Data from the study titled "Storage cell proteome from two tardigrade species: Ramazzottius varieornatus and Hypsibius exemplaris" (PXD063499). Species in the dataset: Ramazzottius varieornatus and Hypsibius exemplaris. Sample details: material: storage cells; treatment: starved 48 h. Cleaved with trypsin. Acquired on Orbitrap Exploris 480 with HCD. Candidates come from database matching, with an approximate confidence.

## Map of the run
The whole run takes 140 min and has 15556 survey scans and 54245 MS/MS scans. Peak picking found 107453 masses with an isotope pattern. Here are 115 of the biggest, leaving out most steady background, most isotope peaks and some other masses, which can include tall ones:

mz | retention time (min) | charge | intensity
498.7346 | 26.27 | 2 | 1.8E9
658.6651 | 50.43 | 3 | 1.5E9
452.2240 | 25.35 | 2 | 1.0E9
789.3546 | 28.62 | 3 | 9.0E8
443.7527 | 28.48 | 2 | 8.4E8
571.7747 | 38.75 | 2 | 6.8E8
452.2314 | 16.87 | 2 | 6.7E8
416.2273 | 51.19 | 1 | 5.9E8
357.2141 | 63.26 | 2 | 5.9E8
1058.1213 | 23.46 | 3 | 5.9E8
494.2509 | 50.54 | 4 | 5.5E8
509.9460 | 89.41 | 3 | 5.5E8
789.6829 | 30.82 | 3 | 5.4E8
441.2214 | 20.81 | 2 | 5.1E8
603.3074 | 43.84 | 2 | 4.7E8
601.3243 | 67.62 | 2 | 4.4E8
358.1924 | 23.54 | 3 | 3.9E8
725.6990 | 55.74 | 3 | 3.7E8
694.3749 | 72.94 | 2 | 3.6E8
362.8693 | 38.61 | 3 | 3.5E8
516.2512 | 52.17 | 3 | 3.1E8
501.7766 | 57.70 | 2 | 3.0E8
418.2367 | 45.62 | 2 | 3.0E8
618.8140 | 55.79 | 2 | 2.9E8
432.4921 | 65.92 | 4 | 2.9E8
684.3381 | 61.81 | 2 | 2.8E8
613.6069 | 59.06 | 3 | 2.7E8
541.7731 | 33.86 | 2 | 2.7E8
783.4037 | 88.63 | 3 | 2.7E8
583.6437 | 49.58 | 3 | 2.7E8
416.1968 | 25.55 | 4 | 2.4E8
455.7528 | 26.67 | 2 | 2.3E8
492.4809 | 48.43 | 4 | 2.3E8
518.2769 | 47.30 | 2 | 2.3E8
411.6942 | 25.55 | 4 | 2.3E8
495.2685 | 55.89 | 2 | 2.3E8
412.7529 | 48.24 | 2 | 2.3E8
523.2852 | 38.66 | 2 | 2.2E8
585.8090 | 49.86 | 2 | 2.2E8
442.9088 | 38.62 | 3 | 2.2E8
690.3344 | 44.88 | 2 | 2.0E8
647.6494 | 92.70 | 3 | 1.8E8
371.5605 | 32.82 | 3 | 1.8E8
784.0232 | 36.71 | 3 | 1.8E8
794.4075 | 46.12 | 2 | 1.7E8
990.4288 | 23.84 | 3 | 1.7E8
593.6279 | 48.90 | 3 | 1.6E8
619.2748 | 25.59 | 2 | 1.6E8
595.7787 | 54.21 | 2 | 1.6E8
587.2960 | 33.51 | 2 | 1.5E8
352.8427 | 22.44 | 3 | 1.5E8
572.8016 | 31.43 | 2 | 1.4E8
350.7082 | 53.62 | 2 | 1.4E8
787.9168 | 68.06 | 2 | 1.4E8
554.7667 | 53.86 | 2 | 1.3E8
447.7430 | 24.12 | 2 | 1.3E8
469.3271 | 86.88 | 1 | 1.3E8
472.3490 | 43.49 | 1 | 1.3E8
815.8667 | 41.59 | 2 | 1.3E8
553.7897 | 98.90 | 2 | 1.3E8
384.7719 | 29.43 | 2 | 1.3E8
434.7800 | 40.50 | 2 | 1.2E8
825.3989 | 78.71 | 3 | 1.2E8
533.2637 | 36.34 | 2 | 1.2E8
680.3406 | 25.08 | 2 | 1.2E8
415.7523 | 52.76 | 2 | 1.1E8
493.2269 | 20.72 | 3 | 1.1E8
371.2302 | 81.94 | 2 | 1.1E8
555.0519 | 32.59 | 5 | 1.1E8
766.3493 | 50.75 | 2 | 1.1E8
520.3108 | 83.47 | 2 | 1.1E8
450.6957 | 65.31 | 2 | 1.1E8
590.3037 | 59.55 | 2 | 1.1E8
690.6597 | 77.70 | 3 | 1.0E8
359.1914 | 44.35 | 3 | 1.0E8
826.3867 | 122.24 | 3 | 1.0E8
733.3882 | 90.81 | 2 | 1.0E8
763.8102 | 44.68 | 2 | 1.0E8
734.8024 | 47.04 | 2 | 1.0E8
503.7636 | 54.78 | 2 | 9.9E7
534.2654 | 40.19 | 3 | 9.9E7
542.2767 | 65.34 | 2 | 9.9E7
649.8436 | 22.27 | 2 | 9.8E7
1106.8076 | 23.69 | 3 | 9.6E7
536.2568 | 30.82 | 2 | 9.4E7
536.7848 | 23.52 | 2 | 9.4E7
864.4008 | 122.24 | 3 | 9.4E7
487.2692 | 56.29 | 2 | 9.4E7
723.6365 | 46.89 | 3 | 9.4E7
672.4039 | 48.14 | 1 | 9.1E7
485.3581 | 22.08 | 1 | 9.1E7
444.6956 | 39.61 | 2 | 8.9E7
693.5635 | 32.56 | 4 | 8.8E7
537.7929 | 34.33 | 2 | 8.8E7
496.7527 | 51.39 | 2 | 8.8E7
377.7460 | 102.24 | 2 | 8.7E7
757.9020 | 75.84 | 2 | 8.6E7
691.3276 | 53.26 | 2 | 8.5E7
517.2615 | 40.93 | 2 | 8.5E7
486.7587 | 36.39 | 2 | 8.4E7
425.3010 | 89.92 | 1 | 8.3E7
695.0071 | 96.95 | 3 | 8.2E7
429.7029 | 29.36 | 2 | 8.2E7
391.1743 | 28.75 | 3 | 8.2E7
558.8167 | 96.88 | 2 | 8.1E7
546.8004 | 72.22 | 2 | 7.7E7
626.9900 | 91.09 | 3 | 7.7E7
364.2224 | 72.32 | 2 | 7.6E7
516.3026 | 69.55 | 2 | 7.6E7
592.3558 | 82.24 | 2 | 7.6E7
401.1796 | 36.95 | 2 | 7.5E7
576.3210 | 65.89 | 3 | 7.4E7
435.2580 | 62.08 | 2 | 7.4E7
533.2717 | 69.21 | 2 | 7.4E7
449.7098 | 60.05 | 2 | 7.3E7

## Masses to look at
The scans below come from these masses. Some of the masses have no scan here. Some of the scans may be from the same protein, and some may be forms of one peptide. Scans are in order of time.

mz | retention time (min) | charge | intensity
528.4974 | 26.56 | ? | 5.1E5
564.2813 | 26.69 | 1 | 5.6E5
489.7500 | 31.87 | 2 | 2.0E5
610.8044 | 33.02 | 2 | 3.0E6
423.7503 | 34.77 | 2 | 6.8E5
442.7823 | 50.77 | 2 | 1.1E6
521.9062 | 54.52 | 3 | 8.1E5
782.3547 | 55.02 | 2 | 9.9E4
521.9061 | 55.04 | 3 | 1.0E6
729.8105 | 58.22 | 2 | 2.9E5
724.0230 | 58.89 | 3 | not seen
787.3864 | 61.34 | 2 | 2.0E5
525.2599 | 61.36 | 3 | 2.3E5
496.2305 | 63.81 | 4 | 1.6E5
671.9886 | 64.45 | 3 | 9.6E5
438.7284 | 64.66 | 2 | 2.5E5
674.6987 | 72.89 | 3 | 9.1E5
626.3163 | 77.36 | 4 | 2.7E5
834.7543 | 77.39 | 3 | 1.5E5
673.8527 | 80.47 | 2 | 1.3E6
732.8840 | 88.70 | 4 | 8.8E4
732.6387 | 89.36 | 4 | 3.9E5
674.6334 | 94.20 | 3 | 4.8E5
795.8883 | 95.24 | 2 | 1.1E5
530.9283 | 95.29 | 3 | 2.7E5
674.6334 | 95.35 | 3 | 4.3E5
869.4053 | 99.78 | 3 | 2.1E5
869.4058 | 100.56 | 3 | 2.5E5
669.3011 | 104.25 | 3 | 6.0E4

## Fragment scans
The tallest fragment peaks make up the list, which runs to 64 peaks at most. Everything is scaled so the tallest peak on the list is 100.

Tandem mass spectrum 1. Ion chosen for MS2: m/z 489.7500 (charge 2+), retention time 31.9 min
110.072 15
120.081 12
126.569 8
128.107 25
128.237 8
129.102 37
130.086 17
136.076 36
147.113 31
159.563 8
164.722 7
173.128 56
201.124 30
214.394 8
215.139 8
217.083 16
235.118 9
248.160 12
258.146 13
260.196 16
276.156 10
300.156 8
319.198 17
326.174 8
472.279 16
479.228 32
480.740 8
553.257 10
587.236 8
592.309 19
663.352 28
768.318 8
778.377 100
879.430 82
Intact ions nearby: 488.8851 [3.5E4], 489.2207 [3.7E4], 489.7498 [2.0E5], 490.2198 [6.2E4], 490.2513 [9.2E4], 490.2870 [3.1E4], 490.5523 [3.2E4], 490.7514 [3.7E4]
Peak identities:
ion	m/z
y1 +K	147.113
y2 +T	248.160
y3 +A	319.198
y4 +C[+57.0215]	479.228
y5 +L	592.309
y6 +A	663.352
y7 +D	778.377
y8 +T	879.430
b2 +VT	201.124
y1-H2O	129.102
y1-NH3	130.086
a2	173.128
prec-H2O^2+	480.740
internal-TD	217.083
internal-DAL	300.156
Putative IDs: {"VTDALC[+57.0215]ATK": "99%"}
From: Heat shock protein 60 (RvY_09959-1, A0A1D1VB57)

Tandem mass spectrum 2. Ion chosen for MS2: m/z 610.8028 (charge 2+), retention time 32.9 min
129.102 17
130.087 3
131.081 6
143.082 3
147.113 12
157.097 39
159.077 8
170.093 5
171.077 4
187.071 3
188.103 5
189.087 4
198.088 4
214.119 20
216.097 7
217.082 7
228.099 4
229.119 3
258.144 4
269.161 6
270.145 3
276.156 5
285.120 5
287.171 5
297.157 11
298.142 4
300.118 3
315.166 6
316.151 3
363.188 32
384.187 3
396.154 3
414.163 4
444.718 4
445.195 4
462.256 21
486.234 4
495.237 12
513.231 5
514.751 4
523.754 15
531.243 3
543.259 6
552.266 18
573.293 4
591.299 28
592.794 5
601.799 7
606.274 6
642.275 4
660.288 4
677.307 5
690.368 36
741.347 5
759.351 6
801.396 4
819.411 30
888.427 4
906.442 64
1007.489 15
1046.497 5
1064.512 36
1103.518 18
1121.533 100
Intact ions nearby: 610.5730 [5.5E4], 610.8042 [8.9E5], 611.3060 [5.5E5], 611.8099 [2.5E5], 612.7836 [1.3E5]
Peak identities:
ion	m/z
y1 +K	147.113
y2 +E	276.156
y3 +S	363.188
y4 +V	462.256
y5 +E	591.299
y6 +V	690.368
y7 +E	819.411
y8 +S	906.442
y9 +T	1007.489
y10 +G	1064.512
y11 +G	1121.533
b2 +VG	157.097
b3 +G	214.119
b4 +T	315.166
b6 +SE	531.243
b8 +VE	759.351
y1-NH3	130.087
y2-H2O	258.144
y5-H2O	573.293
y7-H2O	801.396
y8-H2O	888.427
y8-H2O^2+	444.718
y10-H2O	1046.497
y10-H2O^2+	523.754
y11-H2O	1103.518
y11-H2O^2+	552.266
b4-H2O	297.157
b5-H2O	384.187
b6-H2O	513.231
b8-H2O	741.347
a2	129.102
a4	287.171
prec-H2O^2+	601.799
internal-GT-CO	131.081
internal-GT	159.077
internal-TS-H2O	171.077
internal-TS	189.087
internal-GGT-H2O	198.088
internal-GGT	216.097
internal-SE	217.082
internal-EV	229.119
internal-SEV-H2O	298.142
internal-SEV	316.151
internal-SEVE	445.195
Putative IDs: {"VGGTSEVEVSEK": "99%"}
From: Heat shock protein 60 (RvY_09959-1, A0A1D1VB57)

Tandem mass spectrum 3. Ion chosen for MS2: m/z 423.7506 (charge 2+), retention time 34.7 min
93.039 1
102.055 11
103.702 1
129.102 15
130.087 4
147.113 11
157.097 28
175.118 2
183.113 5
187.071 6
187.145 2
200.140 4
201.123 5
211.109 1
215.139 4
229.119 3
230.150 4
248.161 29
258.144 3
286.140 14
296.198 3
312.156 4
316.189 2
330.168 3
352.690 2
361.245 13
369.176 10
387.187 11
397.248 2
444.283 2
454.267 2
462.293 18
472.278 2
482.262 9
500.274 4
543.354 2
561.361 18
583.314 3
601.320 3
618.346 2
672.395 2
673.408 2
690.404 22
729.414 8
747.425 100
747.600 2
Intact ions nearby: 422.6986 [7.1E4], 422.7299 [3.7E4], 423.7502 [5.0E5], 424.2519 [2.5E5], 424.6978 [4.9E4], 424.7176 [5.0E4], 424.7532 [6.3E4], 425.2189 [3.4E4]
Peak identities:
ion	m/z
y1 +K	147.113
y2 +T	248.161
y3 +I	361.245
y4 +T	462.293
y5 +V	561.361
y6 +E	690.404
y7 +G	747.425
b2 +VG	157.097
b3 +E	286.140
y1-NH3	130.087
y2-H2O	230.150
y4-H2O	444.283
y5-H2O	543.354
y6-H2O	672.395
y7-H2O	729.414
a2	129.102
a3	258.144
internal-VT-H2O	183.113
internal-GE	187.071
internal-TI-CO	187.145
internal-VT	201.123
internal-EV-H2O	211.109
internal-TI	215.139
internal-EV	229.119
internal-EVT-H2O	312.156
internal-TIT	316.189
internal-EVT	330.168
internal-GEVT	387.187
Imm-E	102.055
Putative IDs: {"VGEVTITK": "99%"}
From: Heat shock protein 60 (RvY_09959-1, A0A1D1VB57)

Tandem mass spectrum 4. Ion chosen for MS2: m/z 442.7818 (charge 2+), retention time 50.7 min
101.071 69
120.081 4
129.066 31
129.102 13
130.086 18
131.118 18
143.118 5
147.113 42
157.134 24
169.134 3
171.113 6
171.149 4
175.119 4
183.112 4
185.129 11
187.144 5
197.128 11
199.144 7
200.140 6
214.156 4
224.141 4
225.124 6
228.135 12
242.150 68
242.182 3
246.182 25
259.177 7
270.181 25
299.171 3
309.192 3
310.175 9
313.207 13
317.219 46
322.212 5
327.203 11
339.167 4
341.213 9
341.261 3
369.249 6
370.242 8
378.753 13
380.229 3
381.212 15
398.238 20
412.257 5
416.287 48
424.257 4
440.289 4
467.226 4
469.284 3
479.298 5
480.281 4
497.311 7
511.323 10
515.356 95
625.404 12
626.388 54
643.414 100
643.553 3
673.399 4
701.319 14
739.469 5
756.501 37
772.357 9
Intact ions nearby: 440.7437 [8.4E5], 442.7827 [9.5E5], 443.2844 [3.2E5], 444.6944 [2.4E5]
Peak identities:
ion	m/z
y1 +K	147.113
y2 +V	246.182
y3 +A	317.219
y4 +V	416.287
y5 +V	515.356
y6 +Q	643.414
y6^2+	322.212
y7 +L	756.501
y7^2+	378.753
b2 +GA	129.066
b3 +L	242.150
y1-H2O	129.102
y1-NH3	130.086
y6-NH3	626.388
y7-NH3	739.469
y7-NH3^2+	370.242
b3-H2O	224.141
a2	101.071
a3	214.156
internal-VA-CO	143.118
internal-AL-CO	157.134
internal-VA	171.113
internal-VV-CO	171.149
internal-AL	185.129
internal-VV	199.144
internal-QV-CO	200.140
internal-QV	228.135
internal-VVA	270.181
internal-QVV	327.203
internal-VVAV	369.249
internal-QVVA	398.238
internal-ALQV	412.257
internal-LQVV	440.289
Putative IDs: {"GALQVVAVK": "99%"}
From: Heat shock protein 60 (RvY_09959-1, A0A1D1VB57)

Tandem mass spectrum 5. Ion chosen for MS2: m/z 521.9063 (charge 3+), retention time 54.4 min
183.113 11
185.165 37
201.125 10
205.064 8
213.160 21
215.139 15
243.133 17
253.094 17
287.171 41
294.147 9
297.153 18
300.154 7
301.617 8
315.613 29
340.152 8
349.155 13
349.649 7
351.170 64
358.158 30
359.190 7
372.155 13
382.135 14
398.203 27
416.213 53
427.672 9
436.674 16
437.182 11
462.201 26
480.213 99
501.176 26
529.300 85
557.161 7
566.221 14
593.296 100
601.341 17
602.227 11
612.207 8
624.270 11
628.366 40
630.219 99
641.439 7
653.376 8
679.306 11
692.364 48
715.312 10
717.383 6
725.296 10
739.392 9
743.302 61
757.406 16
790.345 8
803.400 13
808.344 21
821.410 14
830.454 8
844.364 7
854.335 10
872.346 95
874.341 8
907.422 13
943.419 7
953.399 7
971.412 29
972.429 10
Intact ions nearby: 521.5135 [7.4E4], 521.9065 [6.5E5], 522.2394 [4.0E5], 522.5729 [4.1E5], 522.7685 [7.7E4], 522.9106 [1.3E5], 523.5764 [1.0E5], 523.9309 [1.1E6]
Peak identities:
ion	m/z
y2 +M[+15.9949]K	294.147
y3 +G	351.170
y4 +E	480.213
y5 +I	593.296
y5^2+	297.153
y6 +V	692.364
y7 +E	821.410
b4	501.176
b5 +E	630.219
b5^2+	315.613
b6 +L	743.302
b6^2+	372.155
b7 +E	872.346
b7^2+	436.674
b8 +V	971.412
y3-CH4SO	287.171
y4-CH4SO	416.213
y4-H2O	462.201
y5-CH4SO	529.300
y6-CH4SO	628.366
y7-CH4SO	757.406
y7-H2O	803.400
b5-CH4SO	566.221
b5-H2O	612.207
b6-CH4SO	679.306
b6-H2O	725.296
b7-CH4SO	808.344
b7-H2O	854.335
b7-H2O^2+	427.672
b8-H2O	953.399
a3	358.158
a5	602.227
a6	715.312
a8	943.419
internal-VI-CO	185.165
internal-GM[+15.9949]	205.064
internal-VI	213.160
internal-EL-CO	215.139
internal-EL	243.133
internal-HD	253.094
internal-IEG	300.154
internal-HDE	382.135
Putative IDs: {"TM[+15.9949]HDELEVIEGM[+15.9949]K": "99%"}
From: Heat shock protein 60 (RvY_09959-1, A0A1D1VB57)

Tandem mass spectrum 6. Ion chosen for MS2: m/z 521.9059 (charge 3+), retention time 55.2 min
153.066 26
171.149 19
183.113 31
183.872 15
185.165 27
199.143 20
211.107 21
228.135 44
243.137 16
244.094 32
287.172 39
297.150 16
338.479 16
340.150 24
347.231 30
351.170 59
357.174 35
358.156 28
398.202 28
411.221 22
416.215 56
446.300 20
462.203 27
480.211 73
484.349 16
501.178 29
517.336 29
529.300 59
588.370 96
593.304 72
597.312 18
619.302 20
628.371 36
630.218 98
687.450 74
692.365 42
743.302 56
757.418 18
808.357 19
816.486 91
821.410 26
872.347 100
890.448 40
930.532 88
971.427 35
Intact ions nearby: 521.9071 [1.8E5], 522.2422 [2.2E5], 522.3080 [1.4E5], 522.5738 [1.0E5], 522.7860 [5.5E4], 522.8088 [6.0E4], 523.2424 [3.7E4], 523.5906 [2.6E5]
Same precursor as scan 5. Shared peaks include that scan's b7, b8, y3, y4, y5, y5^2+, y6 and y7.
Peak identities:
ion	m/z
y3 +GM[+15.9949]K	351.170
y4 +E	480.211
y5 +I	593.304
y5^2+	297.150
y6 +V	692.365
y7 +E	821.410
b4	501.178
b5 +E	630.218
b6 +L	743.302
b7 +E	872.347
b8 +V	971.427
y3-CH4SO	287.172
y4-CH4SO	416.215
y4-H2O	462.203
y5-CH4SO	529.300
y6-CH4SO	628.371
a3	358.156
Putative IDs: {"TM[+15.9949]HDELEVIEGM[+15.9949]K": "99%"}
From: Heat shock protein 60 (RvY_09959-1, A0A1D1VB57)

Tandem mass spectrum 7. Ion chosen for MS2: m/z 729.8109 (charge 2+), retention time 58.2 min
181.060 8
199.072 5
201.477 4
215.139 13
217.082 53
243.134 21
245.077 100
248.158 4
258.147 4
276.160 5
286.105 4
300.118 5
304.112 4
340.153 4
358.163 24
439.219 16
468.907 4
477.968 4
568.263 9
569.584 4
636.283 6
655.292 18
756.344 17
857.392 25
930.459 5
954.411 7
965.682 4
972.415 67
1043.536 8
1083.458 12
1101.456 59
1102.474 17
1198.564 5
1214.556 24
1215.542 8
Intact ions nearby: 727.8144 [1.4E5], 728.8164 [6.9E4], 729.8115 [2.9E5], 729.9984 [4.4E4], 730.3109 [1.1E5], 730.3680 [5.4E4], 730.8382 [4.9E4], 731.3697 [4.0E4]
Peak identities:
ion	m/z
y2 +EK	276.160
y3 +Y	439.219
y4 +E	568.263
y5 +S	655.292
y6 +T	756.344
y7 +T	857.392
y8 +D	972.415
y9 +E	1101.456
y10 +L	1214.556
b2 +DE	245.077
b3 +L	358.163
y2-H2O	258.147
y8-H2O	954.411
y9-H2O	1083.458
b3-H2O	340.153
a2	217.082
internal-EL-CO	215.139
internal-EL	243.134
Putative IDs: {"DELEDTTSEYEK": "99%"}
From: Heat shock protein 60 (RvY_09959-1, A0A1D1VB57)

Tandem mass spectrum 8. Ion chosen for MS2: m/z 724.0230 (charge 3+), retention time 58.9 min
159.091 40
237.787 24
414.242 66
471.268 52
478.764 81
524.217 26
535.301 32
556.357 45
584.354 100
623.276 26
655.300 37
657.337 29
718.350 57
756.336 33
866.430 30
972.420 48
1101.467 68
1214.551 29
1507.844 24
Compared with scan 7, this peptide measures about 711.44 Da heavier. The peaks in common include scan 7's y5, y6, y8, y9 and y10.
Peak identities:
ion	m/z
y5	655.300
y6 +T	756.336
y8 +DT	972.420
y9 +E	1101.467
y10 +L	1214.551
b4	471.268
b5 +I	584.354
b7^2+ +KD	414.242
b8^2+ +E	478.764
b9^2+ +L	535.301
b11^2+ +ED	657.337
b15^2+	866.430
a5	556.357
prec-NH3^3+	718.350
Putative IDs: {"RVSQIKDELEDTTSEYEK": "99%"}
From: Heat shock protein 60 (RvY_09959-1, A0A1D1VB57)

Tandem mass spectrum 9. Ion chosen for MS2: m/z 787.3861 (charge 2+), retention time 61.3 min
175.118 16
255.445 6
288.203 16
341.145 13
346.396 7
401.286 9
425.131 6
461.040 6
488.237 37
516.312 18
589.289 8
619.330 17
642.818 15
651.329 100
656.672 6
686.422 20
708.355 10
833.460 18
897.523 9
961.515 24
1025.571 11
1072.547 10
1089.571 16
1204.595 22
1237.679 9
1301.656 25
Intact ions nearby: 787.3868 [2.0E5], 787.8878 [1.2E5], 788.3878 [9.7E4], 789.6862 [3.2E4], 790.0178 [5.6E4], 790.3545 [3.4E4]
Peak identities:
ion	m/z
y1 +R	175.118
y2 +I	288.203
y3 +I	401.286
y4 +D	516.312
y6 +GI	686.422
y7 +M[+15.9949]	833.460
y8 +Q	961.515
y9 +Q	1089.571
y10 +D	1204.595
y11 +P	1301.656
y11^2+	651.329
y12^2+ +N	708.355
y9-CH4SO	1025.571
y9-NH3	1072.547
y11-CH4SO^2+	619.330
y11-NH3^2+	642.818
internal-PDQ	341.145
Putative IDs: {"ASNPDQQM[+15.9949]GIDIIR": "99%"}
From: Heat shock protein 60 (RvY_09959-1, A0A1D1VB57)

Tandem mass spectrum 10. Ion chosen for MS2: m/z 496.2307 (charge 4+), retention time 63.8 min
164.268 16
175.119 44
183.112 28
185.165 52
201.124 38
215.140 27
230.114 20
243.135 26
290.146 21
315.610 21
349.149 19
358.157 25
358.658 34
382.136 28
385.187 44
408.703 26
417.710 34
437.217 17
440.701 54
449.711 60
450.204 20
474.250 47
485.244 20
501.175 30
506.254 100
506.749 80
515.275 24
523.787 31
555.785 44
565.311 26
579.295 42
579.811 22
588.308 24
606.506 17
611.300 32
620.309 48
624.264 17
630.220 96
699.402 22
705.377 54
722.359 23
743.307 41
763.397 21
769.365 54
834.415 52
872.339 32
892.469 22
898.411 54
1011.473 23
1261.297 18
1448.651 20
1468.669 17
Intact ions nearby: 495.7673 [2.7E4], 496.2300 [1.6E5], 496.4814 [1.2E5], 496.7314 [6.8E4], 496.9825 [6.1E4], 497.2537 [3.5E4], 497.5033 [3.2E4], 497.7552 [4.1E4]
Relative to scan 5, this peptide measures about 418.20 Da heavier. Shared peaks include scan 5's b4, b5, b5^2+, b6 and b7. Moved by the same mass, divided by the ion's charge: that scan's y3 to 769.365 (y6 here), y4 to 898.411 (y7 here), y5^2+ to 506.254 (y8^2+ here).
Peak identities:
ion	m/z
y1 +R	175.119
y2 +D	290.146
y3 +F	437.217
y4 +K	565.311
y6 +GM[+15.9949]	769.365
y6^2+	385.187
y7 +E	898.411
y7^2+	449.711
y8^2+ +I	506.254
y9^2+ +V	555.785
y10^2+ +E	620.309
b4	501.175
b5 +E	630.220
b5^2+	315.610
b6 +L	743.307
b7 +E	872.339
y7-CH4SO	834.415
y7-CH4SO^2+	417.710
y7-H2O^2+	440.701
y8-CH4SO^2+	474.250
y9-CH4SO^2+	523.787
y10-CH4SO^2+	588.308
y10-H2O^2+	611.300
a3	358.157
internal-EL-CO	215.140
internal-EL	243.135
internal-HDE	382.136
Putative IDs: {"TM[+15.9949]HDELEVIEGM[+15.9949]KFDR": "99%"}
From: Heat shock protein 60 (RvY_09959-1, A0A1D1VB57)

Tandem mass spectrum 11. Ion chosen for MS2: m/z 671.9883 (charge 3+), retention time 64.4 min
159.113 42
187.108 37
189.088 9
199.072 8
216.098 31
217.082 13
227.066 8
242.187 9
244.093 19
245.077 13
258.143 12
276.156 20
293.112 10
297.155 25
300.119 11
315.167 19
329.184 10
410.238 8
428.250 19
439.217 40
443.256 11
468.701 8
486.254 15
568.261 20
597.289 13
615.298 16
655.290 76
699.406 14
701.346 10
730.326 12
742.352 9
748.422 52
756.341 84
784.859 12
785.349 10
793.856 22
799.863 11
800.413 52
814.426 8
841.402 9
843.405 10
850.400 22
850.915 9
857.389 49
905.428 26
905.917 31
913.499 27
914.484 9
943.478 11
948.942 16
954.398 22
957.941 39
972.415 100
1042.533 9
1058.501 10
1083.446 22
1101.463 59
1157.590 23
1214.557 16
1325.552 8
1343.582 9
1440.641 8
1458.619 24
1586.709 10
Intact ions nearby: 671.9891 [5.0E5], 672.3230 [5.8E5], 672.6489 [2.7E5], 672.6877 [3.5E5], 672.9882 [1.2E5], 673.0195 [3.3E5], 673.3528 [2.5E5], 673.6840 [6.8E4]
Against scan 8, this peptide measures about 156.10 Da lighter. Recurring here: that scan's y5, y6, y8 and y9. Moved by the same mass: scan 8's b4 to 315.167 (b3 here), b5 to 428.250 (b4 here).
Peak identities:
ion	m/z
y2 +EK	276.156
y3 +Y	439.217
y4 +E	568.261
y5 +S	655.290
y6 +T	756.341
y7 +T	857.389
y8 +D	972.415
y9 +E	1101.463
y11 +EL	1343.582
y12 +D	1458.619
y13 +K	1586.709
y13^2+	793.856
y14^2+ +I	850.400
y16^2+ +SQ	957.941
b2 +VS	187.108
b3 +Q	315.167
b4 +I	428.250
b7 +KDE	800.413
b8 +L	913.499
b9 +E	1042.533
y2-H2O	258.143
y8-H2O	954.398
y9-H2O	1083.446
y13-H2O^2+	784.859
y13-NH3^2+	785.349
y14-H2O^2+	841.402
y15-H2O^2+	905.428
y15-NH3^2+	905.917
y16-H2O^2+	948.942
b3-H2O	297.155
b4-H2O	410.238
a2	159.113
internal-TS	189.088
internal-DT-H2O	199.072
internal-SQ	216.098
internal-DT	217.082
internal-DE-H2O	227.066
internal-IK	242.187
internal-DE	245.077
internal-EY	293.112
internal-SQI	329.184
internal-IKDE	486.254
Putative IDs: {"VSQIKDELEDTTSEYEK": "99%"}
From: Heat shock protein 60 (RvY_09959-1, A0A1D1VB57)

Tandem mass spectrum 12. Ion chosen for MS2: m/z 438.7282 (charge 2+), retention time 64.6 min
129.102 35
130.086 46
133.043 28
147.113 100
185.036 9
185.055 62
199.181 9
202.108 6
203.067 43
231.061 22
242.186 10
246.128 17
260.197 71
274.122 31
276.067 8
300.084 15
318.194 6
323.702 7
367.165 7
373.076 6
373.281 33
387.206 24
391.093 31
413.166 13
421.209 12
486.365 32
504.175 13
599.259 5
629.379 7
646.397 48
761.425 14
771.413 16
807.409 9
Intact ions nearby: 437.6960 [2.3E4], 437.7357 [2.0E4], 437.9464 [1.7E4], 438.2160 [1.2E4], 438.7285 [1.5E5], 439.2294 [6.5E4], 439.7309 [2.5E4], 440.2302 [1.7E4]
Peak identities:
ion	m/z
y1 +K	147.113
y2 +L	260.197
y3 +L	373.281
y4 +L	486.365
y5 +C[+57.0215]	646.397
y5^2+	323.702
y6 +D	761.425
b2 +DD	231.061
b3 +C[+57.0215]	391.093
b4 +L	504.175
y1-H2O	129.102
y1-NH3	130.086
y2-H2O	242.186
a2	203.067
internal-C[+57.0215]L-CO	246.128
internal-C[+57.0215]L	274.122
internal-DC[+57.0215]	276.067
internal-C[+57.0215]LL	387.206
Imm-C(cam)	133.043
Putative IDs: {"DDC[+57.0215]LLLK": "99%"}
From: Heat shock protein 60 (RvY_09959-1, A0A1D1VB57)

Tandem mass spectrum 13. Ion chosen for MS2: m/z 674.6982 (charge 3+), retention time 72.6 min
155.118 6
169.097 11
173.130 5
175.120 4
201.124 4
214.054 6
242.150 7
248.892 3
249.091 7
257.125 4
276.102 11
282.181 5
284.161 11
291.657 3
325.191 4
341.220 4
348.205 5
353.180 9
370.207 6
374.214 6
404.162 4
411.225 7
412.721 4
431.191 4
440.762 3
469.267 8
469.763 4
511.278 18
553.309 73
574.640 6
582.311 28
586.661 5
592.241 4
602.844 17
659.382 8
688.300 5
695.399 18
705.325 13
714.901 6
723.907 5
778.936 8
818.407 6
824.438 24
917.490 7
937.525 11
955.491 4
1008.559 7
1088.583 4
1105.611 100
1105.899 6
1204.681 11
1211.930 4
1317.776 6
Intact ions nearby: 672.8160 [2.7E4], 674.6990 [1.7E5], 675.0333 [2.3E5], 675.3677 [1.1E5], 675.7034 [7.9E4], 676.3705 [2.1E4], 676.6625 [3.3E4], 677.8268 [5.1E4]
Peak identities:
ion	m/z
y1 +R	175.120
y3 +QA	374.214
y4 +H	511.278
y5 +A	582.311
y5^2+	291.657
y6 +I	695.399
y6^2+	348.205
y7 +E	824.438
y7^2+	412.721
y8 +L	937.525
y8^2+	469.267
y9 +A	1008.559
y10 +P	1105.611
y10^2+	553.309
y11 +V	1204.681
y11^2+	602.844
y12 +I	1317.776
y12^2+	659.382
b2 +IS	201.124
b6	705.325
b7 +I	818.407
b8 +V	917.490
y10-NH3	1088.583
y13-NH3^2+	714.901
y14-NH3^2+	778.936
b3-H2O	284.161
b4-H2O	431.191
b6-NH3	688.300
a2	173.130
internal-PA	169.097
internal-QI	242.150
internal-TM[+15.9949]	249.091
internal-QQ	257.125
internal-M[+15.9949]Q	276.102
internal-PAL	282.181
internal-QIV	341.220
internal-QQI	370.207
internal-M[+15.9949]QQ	404.162
internal-PALE	411.225
Putative IDs: {"ISTM[+15.9949]QQIVPALEIAHQAR": "99%"}
From: Heat shock protein 60 (RvY_09959-1, A0A1D1VB57)

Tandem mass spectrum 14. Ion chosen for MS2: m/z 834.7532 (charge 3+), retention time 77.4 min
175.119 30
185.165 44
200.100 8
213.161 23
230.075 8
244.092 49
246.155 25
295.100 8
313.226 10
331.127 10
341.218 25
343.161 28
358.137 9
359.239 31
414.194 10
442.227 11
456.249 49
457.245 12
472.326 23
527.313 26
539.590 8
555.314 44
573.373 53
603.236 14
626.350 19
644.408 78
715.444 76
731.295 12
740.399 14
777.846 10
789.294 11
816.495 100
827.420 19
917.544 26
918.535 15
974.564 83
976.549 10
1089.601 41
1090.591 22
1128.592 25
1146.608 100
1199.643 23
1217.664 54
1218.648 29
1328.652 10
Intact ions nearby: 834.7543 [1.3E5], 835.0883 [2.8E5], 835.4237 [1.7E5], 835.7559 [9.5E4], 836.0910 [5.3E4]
Peak identities:
ion	m/z
y1 +R	175.119
y2 +A	246.155
y3 +L	359.239
y4 +I	472.326
y5 +T	573.373
y6 +A	644.408
y7 +A	715.444
y8 +T	816.495
y9 +T	917.544
y10 +G	974.564
y11 +D	1089.601
y12 +G	1146.608
y13 +A	1217.664
b2 +LV	213.161
b3 +Q	341.218
b4 +D	456.249
b5 +V	555.314
b6 +A	626.350
b7 +N	740.399
b8 +S	827.420
y12-H2O	1128.592
y13-H2O	1199.643
a2	185.165
a3	313.226
internal-ND	230.075
internal-QD	244.092
internal-TND	331.127
internal-VQD	343.161
internal-NDQ	358.137
internal-VQDV	442.227
Putative IDs: {"LVQDVANSTNDQAGDGTTAATILAR": "99%"}
From: Heat shock protein 60 (RvY_09959-1, A0A1D1VB57)

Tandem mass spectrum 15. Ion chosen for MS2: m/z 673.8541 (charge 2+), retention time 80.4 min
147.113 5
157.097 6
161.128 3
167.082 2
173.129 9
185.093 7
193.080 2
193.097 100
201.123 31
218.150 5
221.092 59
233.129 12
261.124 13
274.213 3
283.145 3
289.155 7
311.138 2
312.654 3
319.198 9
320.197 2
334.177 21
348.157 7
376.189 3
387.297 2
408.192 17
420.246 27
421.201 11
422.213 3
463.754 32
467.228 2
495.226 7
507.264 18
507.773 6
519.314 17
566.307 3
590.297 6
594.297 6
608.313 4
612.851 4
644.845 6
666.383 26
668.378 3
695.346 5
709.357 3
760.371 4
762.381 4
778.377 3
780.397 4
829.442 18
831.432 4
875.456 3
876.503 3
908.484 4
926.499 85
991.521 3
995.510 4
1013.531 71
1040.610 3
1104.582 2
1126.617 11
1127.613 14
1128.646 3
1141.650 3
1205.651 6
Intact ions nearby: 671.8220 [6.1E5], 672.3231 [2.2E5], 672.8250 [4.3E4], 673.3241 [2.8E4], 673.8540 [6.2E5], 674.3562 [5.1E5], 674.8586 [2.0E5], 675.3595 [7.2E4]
Peak identities:
ion	m/z
y1 +K	147.113
y2 +A	218.150
y3 +T	319.198
y4 +T	420.246
y5 +V	519.314
y6 +F	666.383
y7 +Y	829.442
y8 +P	926.499
y8^2+	463.754
y9 +S	1013.531
y9^2+	507.264
y10 +I	1126.617
b2 +GY	221.092
b3 +I	334.177
y2-NH3	201.123
y8-H2O	908.484
a2	193.097
internal-SP-CO	157.097
internal-SP-H2O	167.082
internal-SP	185.093
internal-PY-CO	233.129
internal-PY	261.124
internal-YF-CO	283.145
internal-YF	311.138
internal-SPY	348.157
internal-PYF	408.192
internal-SPYF	495.226
internal-PYFVT	608.313
internal-PYFVTT	709.357
y10 iso1	1127.613
Putative IDs: {"GYISPYFVTTAK": "99%"}
From: Heat shock protein 60 (RvY_09959-1, A0A1D1VB57)

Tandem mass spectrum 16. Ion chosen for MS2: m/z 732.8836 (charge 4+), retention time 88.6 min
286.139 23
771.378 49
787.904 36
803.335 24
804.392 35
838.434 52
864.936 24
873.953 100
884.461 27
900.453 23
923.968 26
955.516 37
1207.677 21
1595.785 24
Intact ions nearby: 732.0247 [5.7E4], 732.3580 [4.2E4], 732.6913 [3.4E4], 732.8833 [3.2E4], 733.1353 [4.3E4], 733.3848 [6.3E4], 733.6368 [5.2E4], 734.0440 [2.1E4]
Peak identities:
ion	m/z
y15^2+	787.904
y16^2+ +T	838.434
y17^2+ +A	873.953
b7	771.378
b8 +I	884.461
b9 +A	955.516
y17-H2O^2+	864.936
internal-TSP	286.139
Putative IDs: {"KVTSPEEIAQVATISAN[+0.9840]GDREVGDLISK": "45%", "another sequence or form": "55%"}
From: Heat shock protein 60 (RvY_09959-1, A0A1D1VB57), if the peptide is right

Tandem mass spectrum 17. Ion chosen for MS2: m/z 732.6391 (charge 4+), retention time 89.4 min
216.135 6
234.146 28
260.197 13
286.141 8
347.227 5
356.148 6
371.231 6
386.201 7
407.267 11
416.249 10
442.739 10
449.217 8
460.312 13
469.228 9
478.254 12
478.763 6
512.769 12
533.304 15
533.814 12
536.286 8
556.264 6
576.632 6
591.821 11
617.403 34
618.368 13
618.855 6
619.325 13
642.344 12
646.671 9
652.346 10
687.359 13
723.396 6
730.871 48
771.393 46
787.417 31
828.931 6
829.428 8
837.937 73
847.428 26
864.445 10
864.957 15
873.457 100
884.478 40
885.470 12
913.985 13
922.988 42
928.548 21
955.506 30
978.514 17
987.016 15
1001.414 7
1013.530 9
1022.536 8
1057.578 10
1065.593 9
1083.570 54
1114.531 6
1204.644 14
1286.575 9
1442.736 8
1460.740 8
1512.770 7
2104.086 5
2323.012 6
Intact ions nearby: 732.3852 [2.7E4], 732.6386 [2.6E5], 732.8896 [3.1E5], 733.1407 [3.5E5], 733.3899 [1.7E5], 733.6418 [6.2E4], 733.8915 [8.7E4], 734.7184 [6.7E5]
Peak identities:
ion	m/z
y2 +SK	234.146
y3 +I	347.227
y4 +L	460.312
y13^2+	687.359
y14 +S	1460.740
y14^2+	730.871
y15^2+ +I	787.417
y16^2+ +T	837.937
y17^2+ +A	873.457
y18^2+ +V	922.988
y19^2+ +Q	987.016
y20^2+ +A	1022.536
b4	416.249
b6 +PE	642.344
b7 +E	771.393
b7^2+	386.201
b8 +I	884.478
b8^2+	442.739
b9 +A	955.506
b9^2+	478.254
b10 +Q	1083.570
b11^2+ +V	591.821
y2-H2O	216.135
y14-H2O	1442.736
y16-H2O^2+	828.931
y16-NH3^2+	829.428
y17-H2O^2+	864.445
y17-NH3^2+	864.957
y18-H2O^2+	913.985
y19-NH3^2+	978.514
y20-H2O^2+	1013.530
internal-TSP	286.141
internal-PEE	356.148
internal-PEEI	469.228
Putative IDs: {"KVTSPEEIAQVATISANGDREVGDLISK": "99%"}
From: Heat shock protein 60 (RvY_09959-1, A0A1D1VB57)

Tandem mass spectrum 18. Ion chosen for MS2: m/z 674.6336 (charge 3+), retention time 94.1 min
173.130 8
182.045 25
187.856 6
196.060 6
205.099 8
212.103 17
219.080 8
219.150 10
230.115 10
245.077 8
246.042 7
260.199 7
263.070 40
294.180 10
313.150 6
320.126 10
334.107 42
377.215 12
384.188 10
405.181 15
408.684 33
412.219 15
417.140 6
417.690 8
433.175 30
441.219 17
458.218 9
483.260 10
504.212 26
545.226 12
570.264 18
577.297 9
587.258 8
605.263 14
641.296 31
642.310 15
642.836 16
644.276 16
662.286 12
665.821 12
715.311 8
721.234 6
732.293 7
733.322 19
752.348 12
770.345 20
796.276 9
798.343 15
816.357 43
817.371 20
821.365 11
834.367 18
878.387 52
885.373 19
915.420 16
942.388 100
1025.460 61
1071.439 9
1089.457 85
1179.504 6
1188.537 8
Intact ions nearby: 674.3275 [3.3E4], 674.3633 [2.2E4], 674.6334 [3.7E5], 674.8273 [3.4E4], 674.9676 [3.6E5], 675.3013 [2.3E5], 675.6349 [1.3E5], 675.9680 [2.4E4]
Peak identities:
ion	m/z
y2 +FK	294.180
y3 +M[+15.9949]	441.219
y4 +E	570.264
y5 +A	641.296
y6 +E	770.345
y7 +D	885.373
y8 +G	942.388
y9 +F	1089.457
y9^2+	545.226
y10 +V	1188.537
b2 +DM[+15.9949]	263.070
b3 +A	334.107
b4 +V	433.175
b5 +A	504.212
b6 +T	605.263
b7 +G	662.286
b8 +A	733.322
b9 +T	834.367
y5-CH4SO	577.297
y7-CH4SO	821.365
y8-CH4SO	878.387
y9-CH4SO	1025.460
y9-H2O	1071.439
b6-H2O	587.258
b7-H2O	644.276
b8-H2O	715.311
b9-H2O	816.357
b10-H2O	915.420
a4	405.181
internal-FG	205.099
internal-ATG-H2O	212.103
internal-M[+15.9949]A	219.080
internal-ATG	230.115
internal-DE	245.077
internal-FGD	320.126
Putative IDs: {"DM[+15.9949]AVATGATVFGDEAEM[+15.9949]FK": "99%"}
From: Heat shock protein 60 (RvY_09959-1, A0A1D1VB57)

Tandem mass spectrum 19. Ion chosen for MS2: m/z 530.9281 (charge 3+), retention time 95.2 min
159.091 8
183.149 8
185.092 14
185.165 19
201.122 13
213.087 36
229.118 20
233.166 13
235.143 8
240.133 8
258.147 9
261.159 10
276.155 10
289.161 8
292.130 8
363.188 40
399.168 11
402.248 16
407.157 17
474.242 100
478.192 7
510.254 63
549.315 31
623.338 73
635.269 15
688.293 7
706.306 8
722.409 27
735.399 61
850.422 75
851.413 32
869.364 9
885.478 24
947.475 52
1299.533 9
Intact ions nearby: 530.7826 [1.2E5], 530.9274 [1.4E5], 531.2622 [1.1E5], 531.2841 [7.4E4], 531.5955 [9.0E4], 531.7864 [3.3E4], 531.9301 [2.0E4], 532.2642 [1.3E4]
Peak identities:
ion	m/z
y2 +EK	276.155
y3 +S	363.188
y4 +F	510.254
y5 +L	623.338
y6 +V	722.409
y7 +Y	885.478
b2 +VE	229.118
b5 +YQD	635.269
b6 +A	706.306
b7 +Y	869.364
y2-H2O	258.147
b6-H2O	688.293
a2	201.122
internal-YQD	407.157
internal-YQDA	478.192
Putative IDs: {"VEYQDAYVLFSEK": "99%"}
From: Heat shock protein 60 (RvY_09959-1, A0A1D1VB57)
Likely co-fragmented peptide: IPDWFLNR (2+), giving y2 289.161, y3 402.248, y4 549.315, y5 735.399, y6 850.422, y7 947.475

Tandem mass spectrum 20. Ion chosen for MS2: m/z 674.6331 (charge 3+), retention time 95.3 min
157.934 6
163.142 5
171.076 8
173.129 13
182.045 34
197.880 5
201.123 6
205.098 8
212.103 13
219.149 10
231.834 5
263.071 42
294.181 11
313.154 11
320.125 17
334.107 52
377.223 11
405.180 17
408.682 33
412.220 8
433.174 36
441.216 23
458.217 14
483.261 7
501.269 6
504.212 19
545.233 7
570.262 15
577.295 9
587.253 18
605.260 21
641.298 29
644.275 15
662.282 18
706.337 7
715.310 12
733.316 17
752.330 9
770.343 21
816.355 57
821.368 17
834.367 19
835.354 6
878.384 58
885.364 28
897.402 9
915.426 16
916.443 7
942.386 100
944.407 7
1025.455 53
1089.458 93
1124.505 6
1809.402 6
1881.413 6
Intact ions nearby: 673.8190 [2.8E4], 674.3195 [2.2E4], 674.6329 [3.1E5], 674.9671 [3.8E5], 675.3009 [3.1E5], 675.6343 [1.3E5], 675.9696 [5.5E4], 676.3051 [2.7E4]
The same precursor as scan 18. Recurring here: that scan's y3, y4, y5, y6, y7, y8, y9 and y9^2+.
Peak identities:
ion	m/z
y2 +FK	294.181
y3 +M[+15.9949]	441.216
y4 +E	570.262
y5 +A	641.298
y6 +E	770.343
y7 +D	885.364
y8 +G	942.386
y9 +F	1089.458
y9^2+	545.233
b2 +DM[+15.9949]	263.071
b3 +A	334.107
b4 +V	433.174
b5 +A	504.212
b6 +T	605.260
b7 +G	662.282
b8 +A	733.316
b9 +T	834.367
y5-CH4SO	577.295
y6-CH4SO	706.337
y6-H2O	752.330
y7-CH4SO	821.368
y8-CH4SO	878.384
y9-CH4SO	1025.455
b6-H2O	587.253
b7-H2O	644.275
b8-H2O	715.310
b9-H2O	816.355
b10-H2O	915.426
a4	405.180
internal-TV-CO	173.129
internal-TV	201.123
internal-FG	205.098
internal-FGD	320.125
Putative IDs: {"DM[+15.9949]AVATGATVFGDEAEM[+15.9949]FK": "99%"}
From: Heat shock protein 60 (RvY_09959-1, A0A1D1VB57)

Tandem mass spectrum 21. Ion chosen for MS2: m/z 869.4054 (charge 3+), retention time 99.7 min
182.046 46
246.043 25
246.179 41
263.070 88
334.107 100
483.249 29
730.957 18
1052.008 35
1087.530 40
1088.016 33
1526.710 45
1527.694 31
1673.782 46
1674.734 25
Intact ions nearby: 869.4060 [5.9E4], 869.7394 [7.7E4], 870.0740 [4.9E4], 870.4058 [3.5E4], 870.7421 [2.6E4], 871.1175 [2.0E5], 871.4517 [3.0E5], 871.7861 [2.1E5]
Compared with scan 18, this peptide measures about 584.32 Da heavier. Recurring here: scan 18's b2 and b3. Shifted by that mass: that scan's y8 to 1526.710 (y13 here), y9 to 1673.782 (y14 here).
Peak identities:
ion	m/z
y2 +VK	246.179
y13	1526.710
y14 +F	1673.782
y19^2+	1052.008
y20^2+ +A	1087.530
b2 +DM[+15.9949]	263.070
b3 +A	334.107
Putative IDs: {"DM[+15.9949]AVATGATVFGDEAEM[+15.9949]FKLEDVK": "90%"}
From: Heat shock protein 60 (RvY_09959-1, A0A1D1VB57)

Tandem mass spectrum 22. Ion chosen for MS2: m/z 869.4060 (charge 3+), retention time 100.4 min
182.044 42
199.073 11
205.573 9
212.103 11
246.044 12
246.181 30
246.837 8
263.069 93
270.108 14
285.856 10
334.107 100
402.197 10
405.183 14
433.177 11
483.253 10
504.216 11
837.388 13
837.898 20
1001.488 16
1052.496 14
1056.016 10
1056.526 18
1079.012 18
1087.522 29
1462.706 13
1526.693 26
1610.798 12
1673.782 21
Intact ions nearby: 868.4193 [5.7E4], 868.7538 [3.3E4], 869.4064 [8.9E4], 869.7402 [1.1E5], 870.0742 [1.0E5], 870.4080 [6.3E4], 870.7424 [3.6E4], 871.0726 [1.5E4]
Same precursor as scan 21. Shared peaks include that scan's b2, b3, y2, y13, y14 and y20^2+.
Peak identities:
ion	m/z
y2 +VK	246.181
y13	1526.693
y14 +F	1673.782
y14^2+	837.388
y18^2+	1001.488
y20^2+ +AT	1087.522
b2 +DM[+15.9949]	263.069
b3 +A	334.107
b4 +V	433.177
b5 +A	504.216
y13-CH4SO	1462.706
y20-NH3^2+	1079.012
b2-CH4SO	199.073
b3-CH4SO	270.108
a4	405.183
Putative IDs: {"DM[+15.9949]AVATGATVFGDEAEM[+15.9949]FKLEDVK": "90%"}
From: Heat shock protein 60 (RvY_09959-1, A0A1D1VB57)

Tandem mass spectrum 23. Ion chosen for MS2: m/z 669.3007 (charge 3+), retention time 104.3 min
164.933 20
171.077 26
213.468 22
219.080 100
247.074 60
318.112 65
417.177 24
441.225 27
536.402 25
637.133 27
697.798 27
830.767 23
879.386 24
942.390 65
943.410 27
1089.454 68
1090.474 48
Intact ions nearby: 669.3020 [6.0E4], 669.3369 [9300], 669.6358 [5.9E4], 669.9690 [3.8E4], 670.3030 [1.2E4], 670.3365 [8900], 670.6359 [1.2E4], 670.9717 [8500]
Relative to scan 20, this peptide measures about 16.00 Da lighter. The peaks in common include scan 20's y8 and y9. Shifted by that mass: that scan's b2 to 247.074, b3 to 318.112, b4 to 417.177.
Peak identities:
ion	m/z
y8	942.390
y9 +F	1089.454
b2 +DM	247.074
b3 +A	318.112
b4 +V	417.177
a2	219.080
Putative IDs: {"DMAVATGATVFGDEAEM[+15.9949]FK": "90%"}
From: Heat shock protein 60 (RvY_09959-1, A0A1D1VB57)

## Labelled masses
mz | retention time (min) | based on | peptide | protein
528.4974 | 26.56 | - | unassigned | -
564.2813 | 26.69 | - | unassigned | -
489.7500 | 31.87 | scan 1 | VTDALC[+57.0215]ATK | Heat shock protein 60 (A0A1D1VB57)
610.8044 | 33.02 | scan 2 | VGGTSEVEVSEK | Heat shock protein 60 (A0A1D1VB57)
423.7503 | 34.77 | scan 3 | VGEVTITK | Heat shock protein 60 (A0A1D1VB57)
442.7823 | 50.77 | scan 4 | GALQVVAVK | Heat shock protein 60 (A0A1D1VB57)
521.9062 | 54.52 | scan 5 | TM[+15.9949]HDELEVIEGM[+15.9949]K | Heat shock protein 60 (A0A1D1VB57)
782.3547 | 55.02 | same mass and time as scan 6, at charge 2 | TM[+15.9949]HDELEVIEGM[+15.9949]K | Heat shock protein 60 (A0A1D1VB57)
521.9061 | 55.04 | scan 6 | TM[+15.9949]HDELEVIEGM[+15.9949]K | Heat shock protein 60 (A0A1D1VB57)
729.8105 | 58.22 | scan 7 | DELEDTTSEYEK | Heat shock protein 60 (A0A1D1VB57)
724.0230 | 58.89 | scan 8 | RVSQIKDELEDTTSEYEK | Heat shock protein 60 (A0A1D1VB57)
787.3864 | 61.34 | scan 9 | ASNPDQQM[+15.9949]GIDIIR | Heat shock protein 60 (A0A1D1VB57)
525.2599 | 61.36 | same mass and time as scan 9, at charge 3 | ASNPDQQM[+15.9949]GIDIIR | Heat shock protein 60 (A0A1D1VB57)
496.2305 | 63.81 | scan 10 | TM[+15.9949]HDELEVIEGM[+15.9949]KFDR | Heat shock protein 60 (A0A1D1VB57)
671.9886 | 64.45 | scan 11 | VSQIKDELEDTTSEYEK | Heat shock protein 60 (A0A1D1VB57)
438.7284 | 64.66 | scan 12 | DDC[+57.0215]LLLK | Heat shock protein 60 (A0A1D1VB57)
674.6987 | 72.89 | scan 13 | ISTM[+15.9949]QQIVPALEIAHQAR | Heat shock protein 60 (A0A1D1VB57)
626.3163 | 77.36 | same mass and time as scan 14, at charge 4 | LVQDVANSTNDQAGDGTTAATILAR | Heat shock protein 60 (A0A1D1VB57)
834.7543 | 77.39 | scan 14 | LVQDVANSTNDQAGDGTTAATILAR | Heat shock protein 60 (A0A1D1VB57)
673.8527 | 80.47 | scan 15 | GYISPYFVTTAK | Heat shock protein 60 (A0A1D1VB57)
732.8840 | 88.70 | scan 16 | KVTSPEEIAQVATISAN[+0.9840]GDREVGDLISK (only a guess) | Heat shock protein 60 (A0A1D1VB57), if the peptide is right
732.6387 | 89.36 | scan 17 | KVTSPEEIAQVATISANGDREVGDLISK | Heat shock protein 60 (A0A1D1VB57)
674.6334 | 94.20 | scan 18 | DM[+15.9949]AVATGATVFGDEAEM[+15.9949]FK | Heat shock protein 60 (A0A1D1VB57)
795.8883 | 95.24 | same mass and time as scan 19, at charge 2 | VEYQDAYVLFSEK | Heat shock protein 60 (A0A1D1VB57)
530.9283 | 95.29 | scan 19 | VEYQDAYVLFSEK | Heat shock protein 60 (A0A1D1VB57)
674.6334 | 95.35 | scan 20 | DM[+15.9949]AVATGATVFGDEAEM[+15.9949]FK | Heat shock protein 60 (A0A1D1VB57)
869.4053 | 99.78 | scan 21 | DM[+15.9949]AVATGATVFGDEAEM[+15.9949]FKLEDVK | Heat shock protein 60 (A0A1D1VB57)
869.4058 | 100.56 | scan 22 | DM[+15.9949]AVATGATVFGDEAEM[+15.9949]FKLEDVK | Heat shock protein 60 (A0A1D1VB57)
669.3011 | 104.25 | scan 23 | DMAVATGATVFGDEAEM[+15.9949]FK | Heat shock protein 60 (A0A1D1VB57)

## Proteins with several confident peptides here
- Scans 1, 2, 3, 4, 5, 6, 7, 8, 9, 10, 11, 12, 13, 14, 15, 17, 18, 19, 20, 21, 22 and 23: 18 peptides of Heat shock protein 60 (RvY_09959-1, A0A1D1VB57). These scans cover residues 93-117, 157-184, 202-229, 233-245, 247-264, 289-297, 311-334, 341-355, 366-383, 402-413, 417-425 and 452-465 of its 575 residues. Scan 16 may belong here too.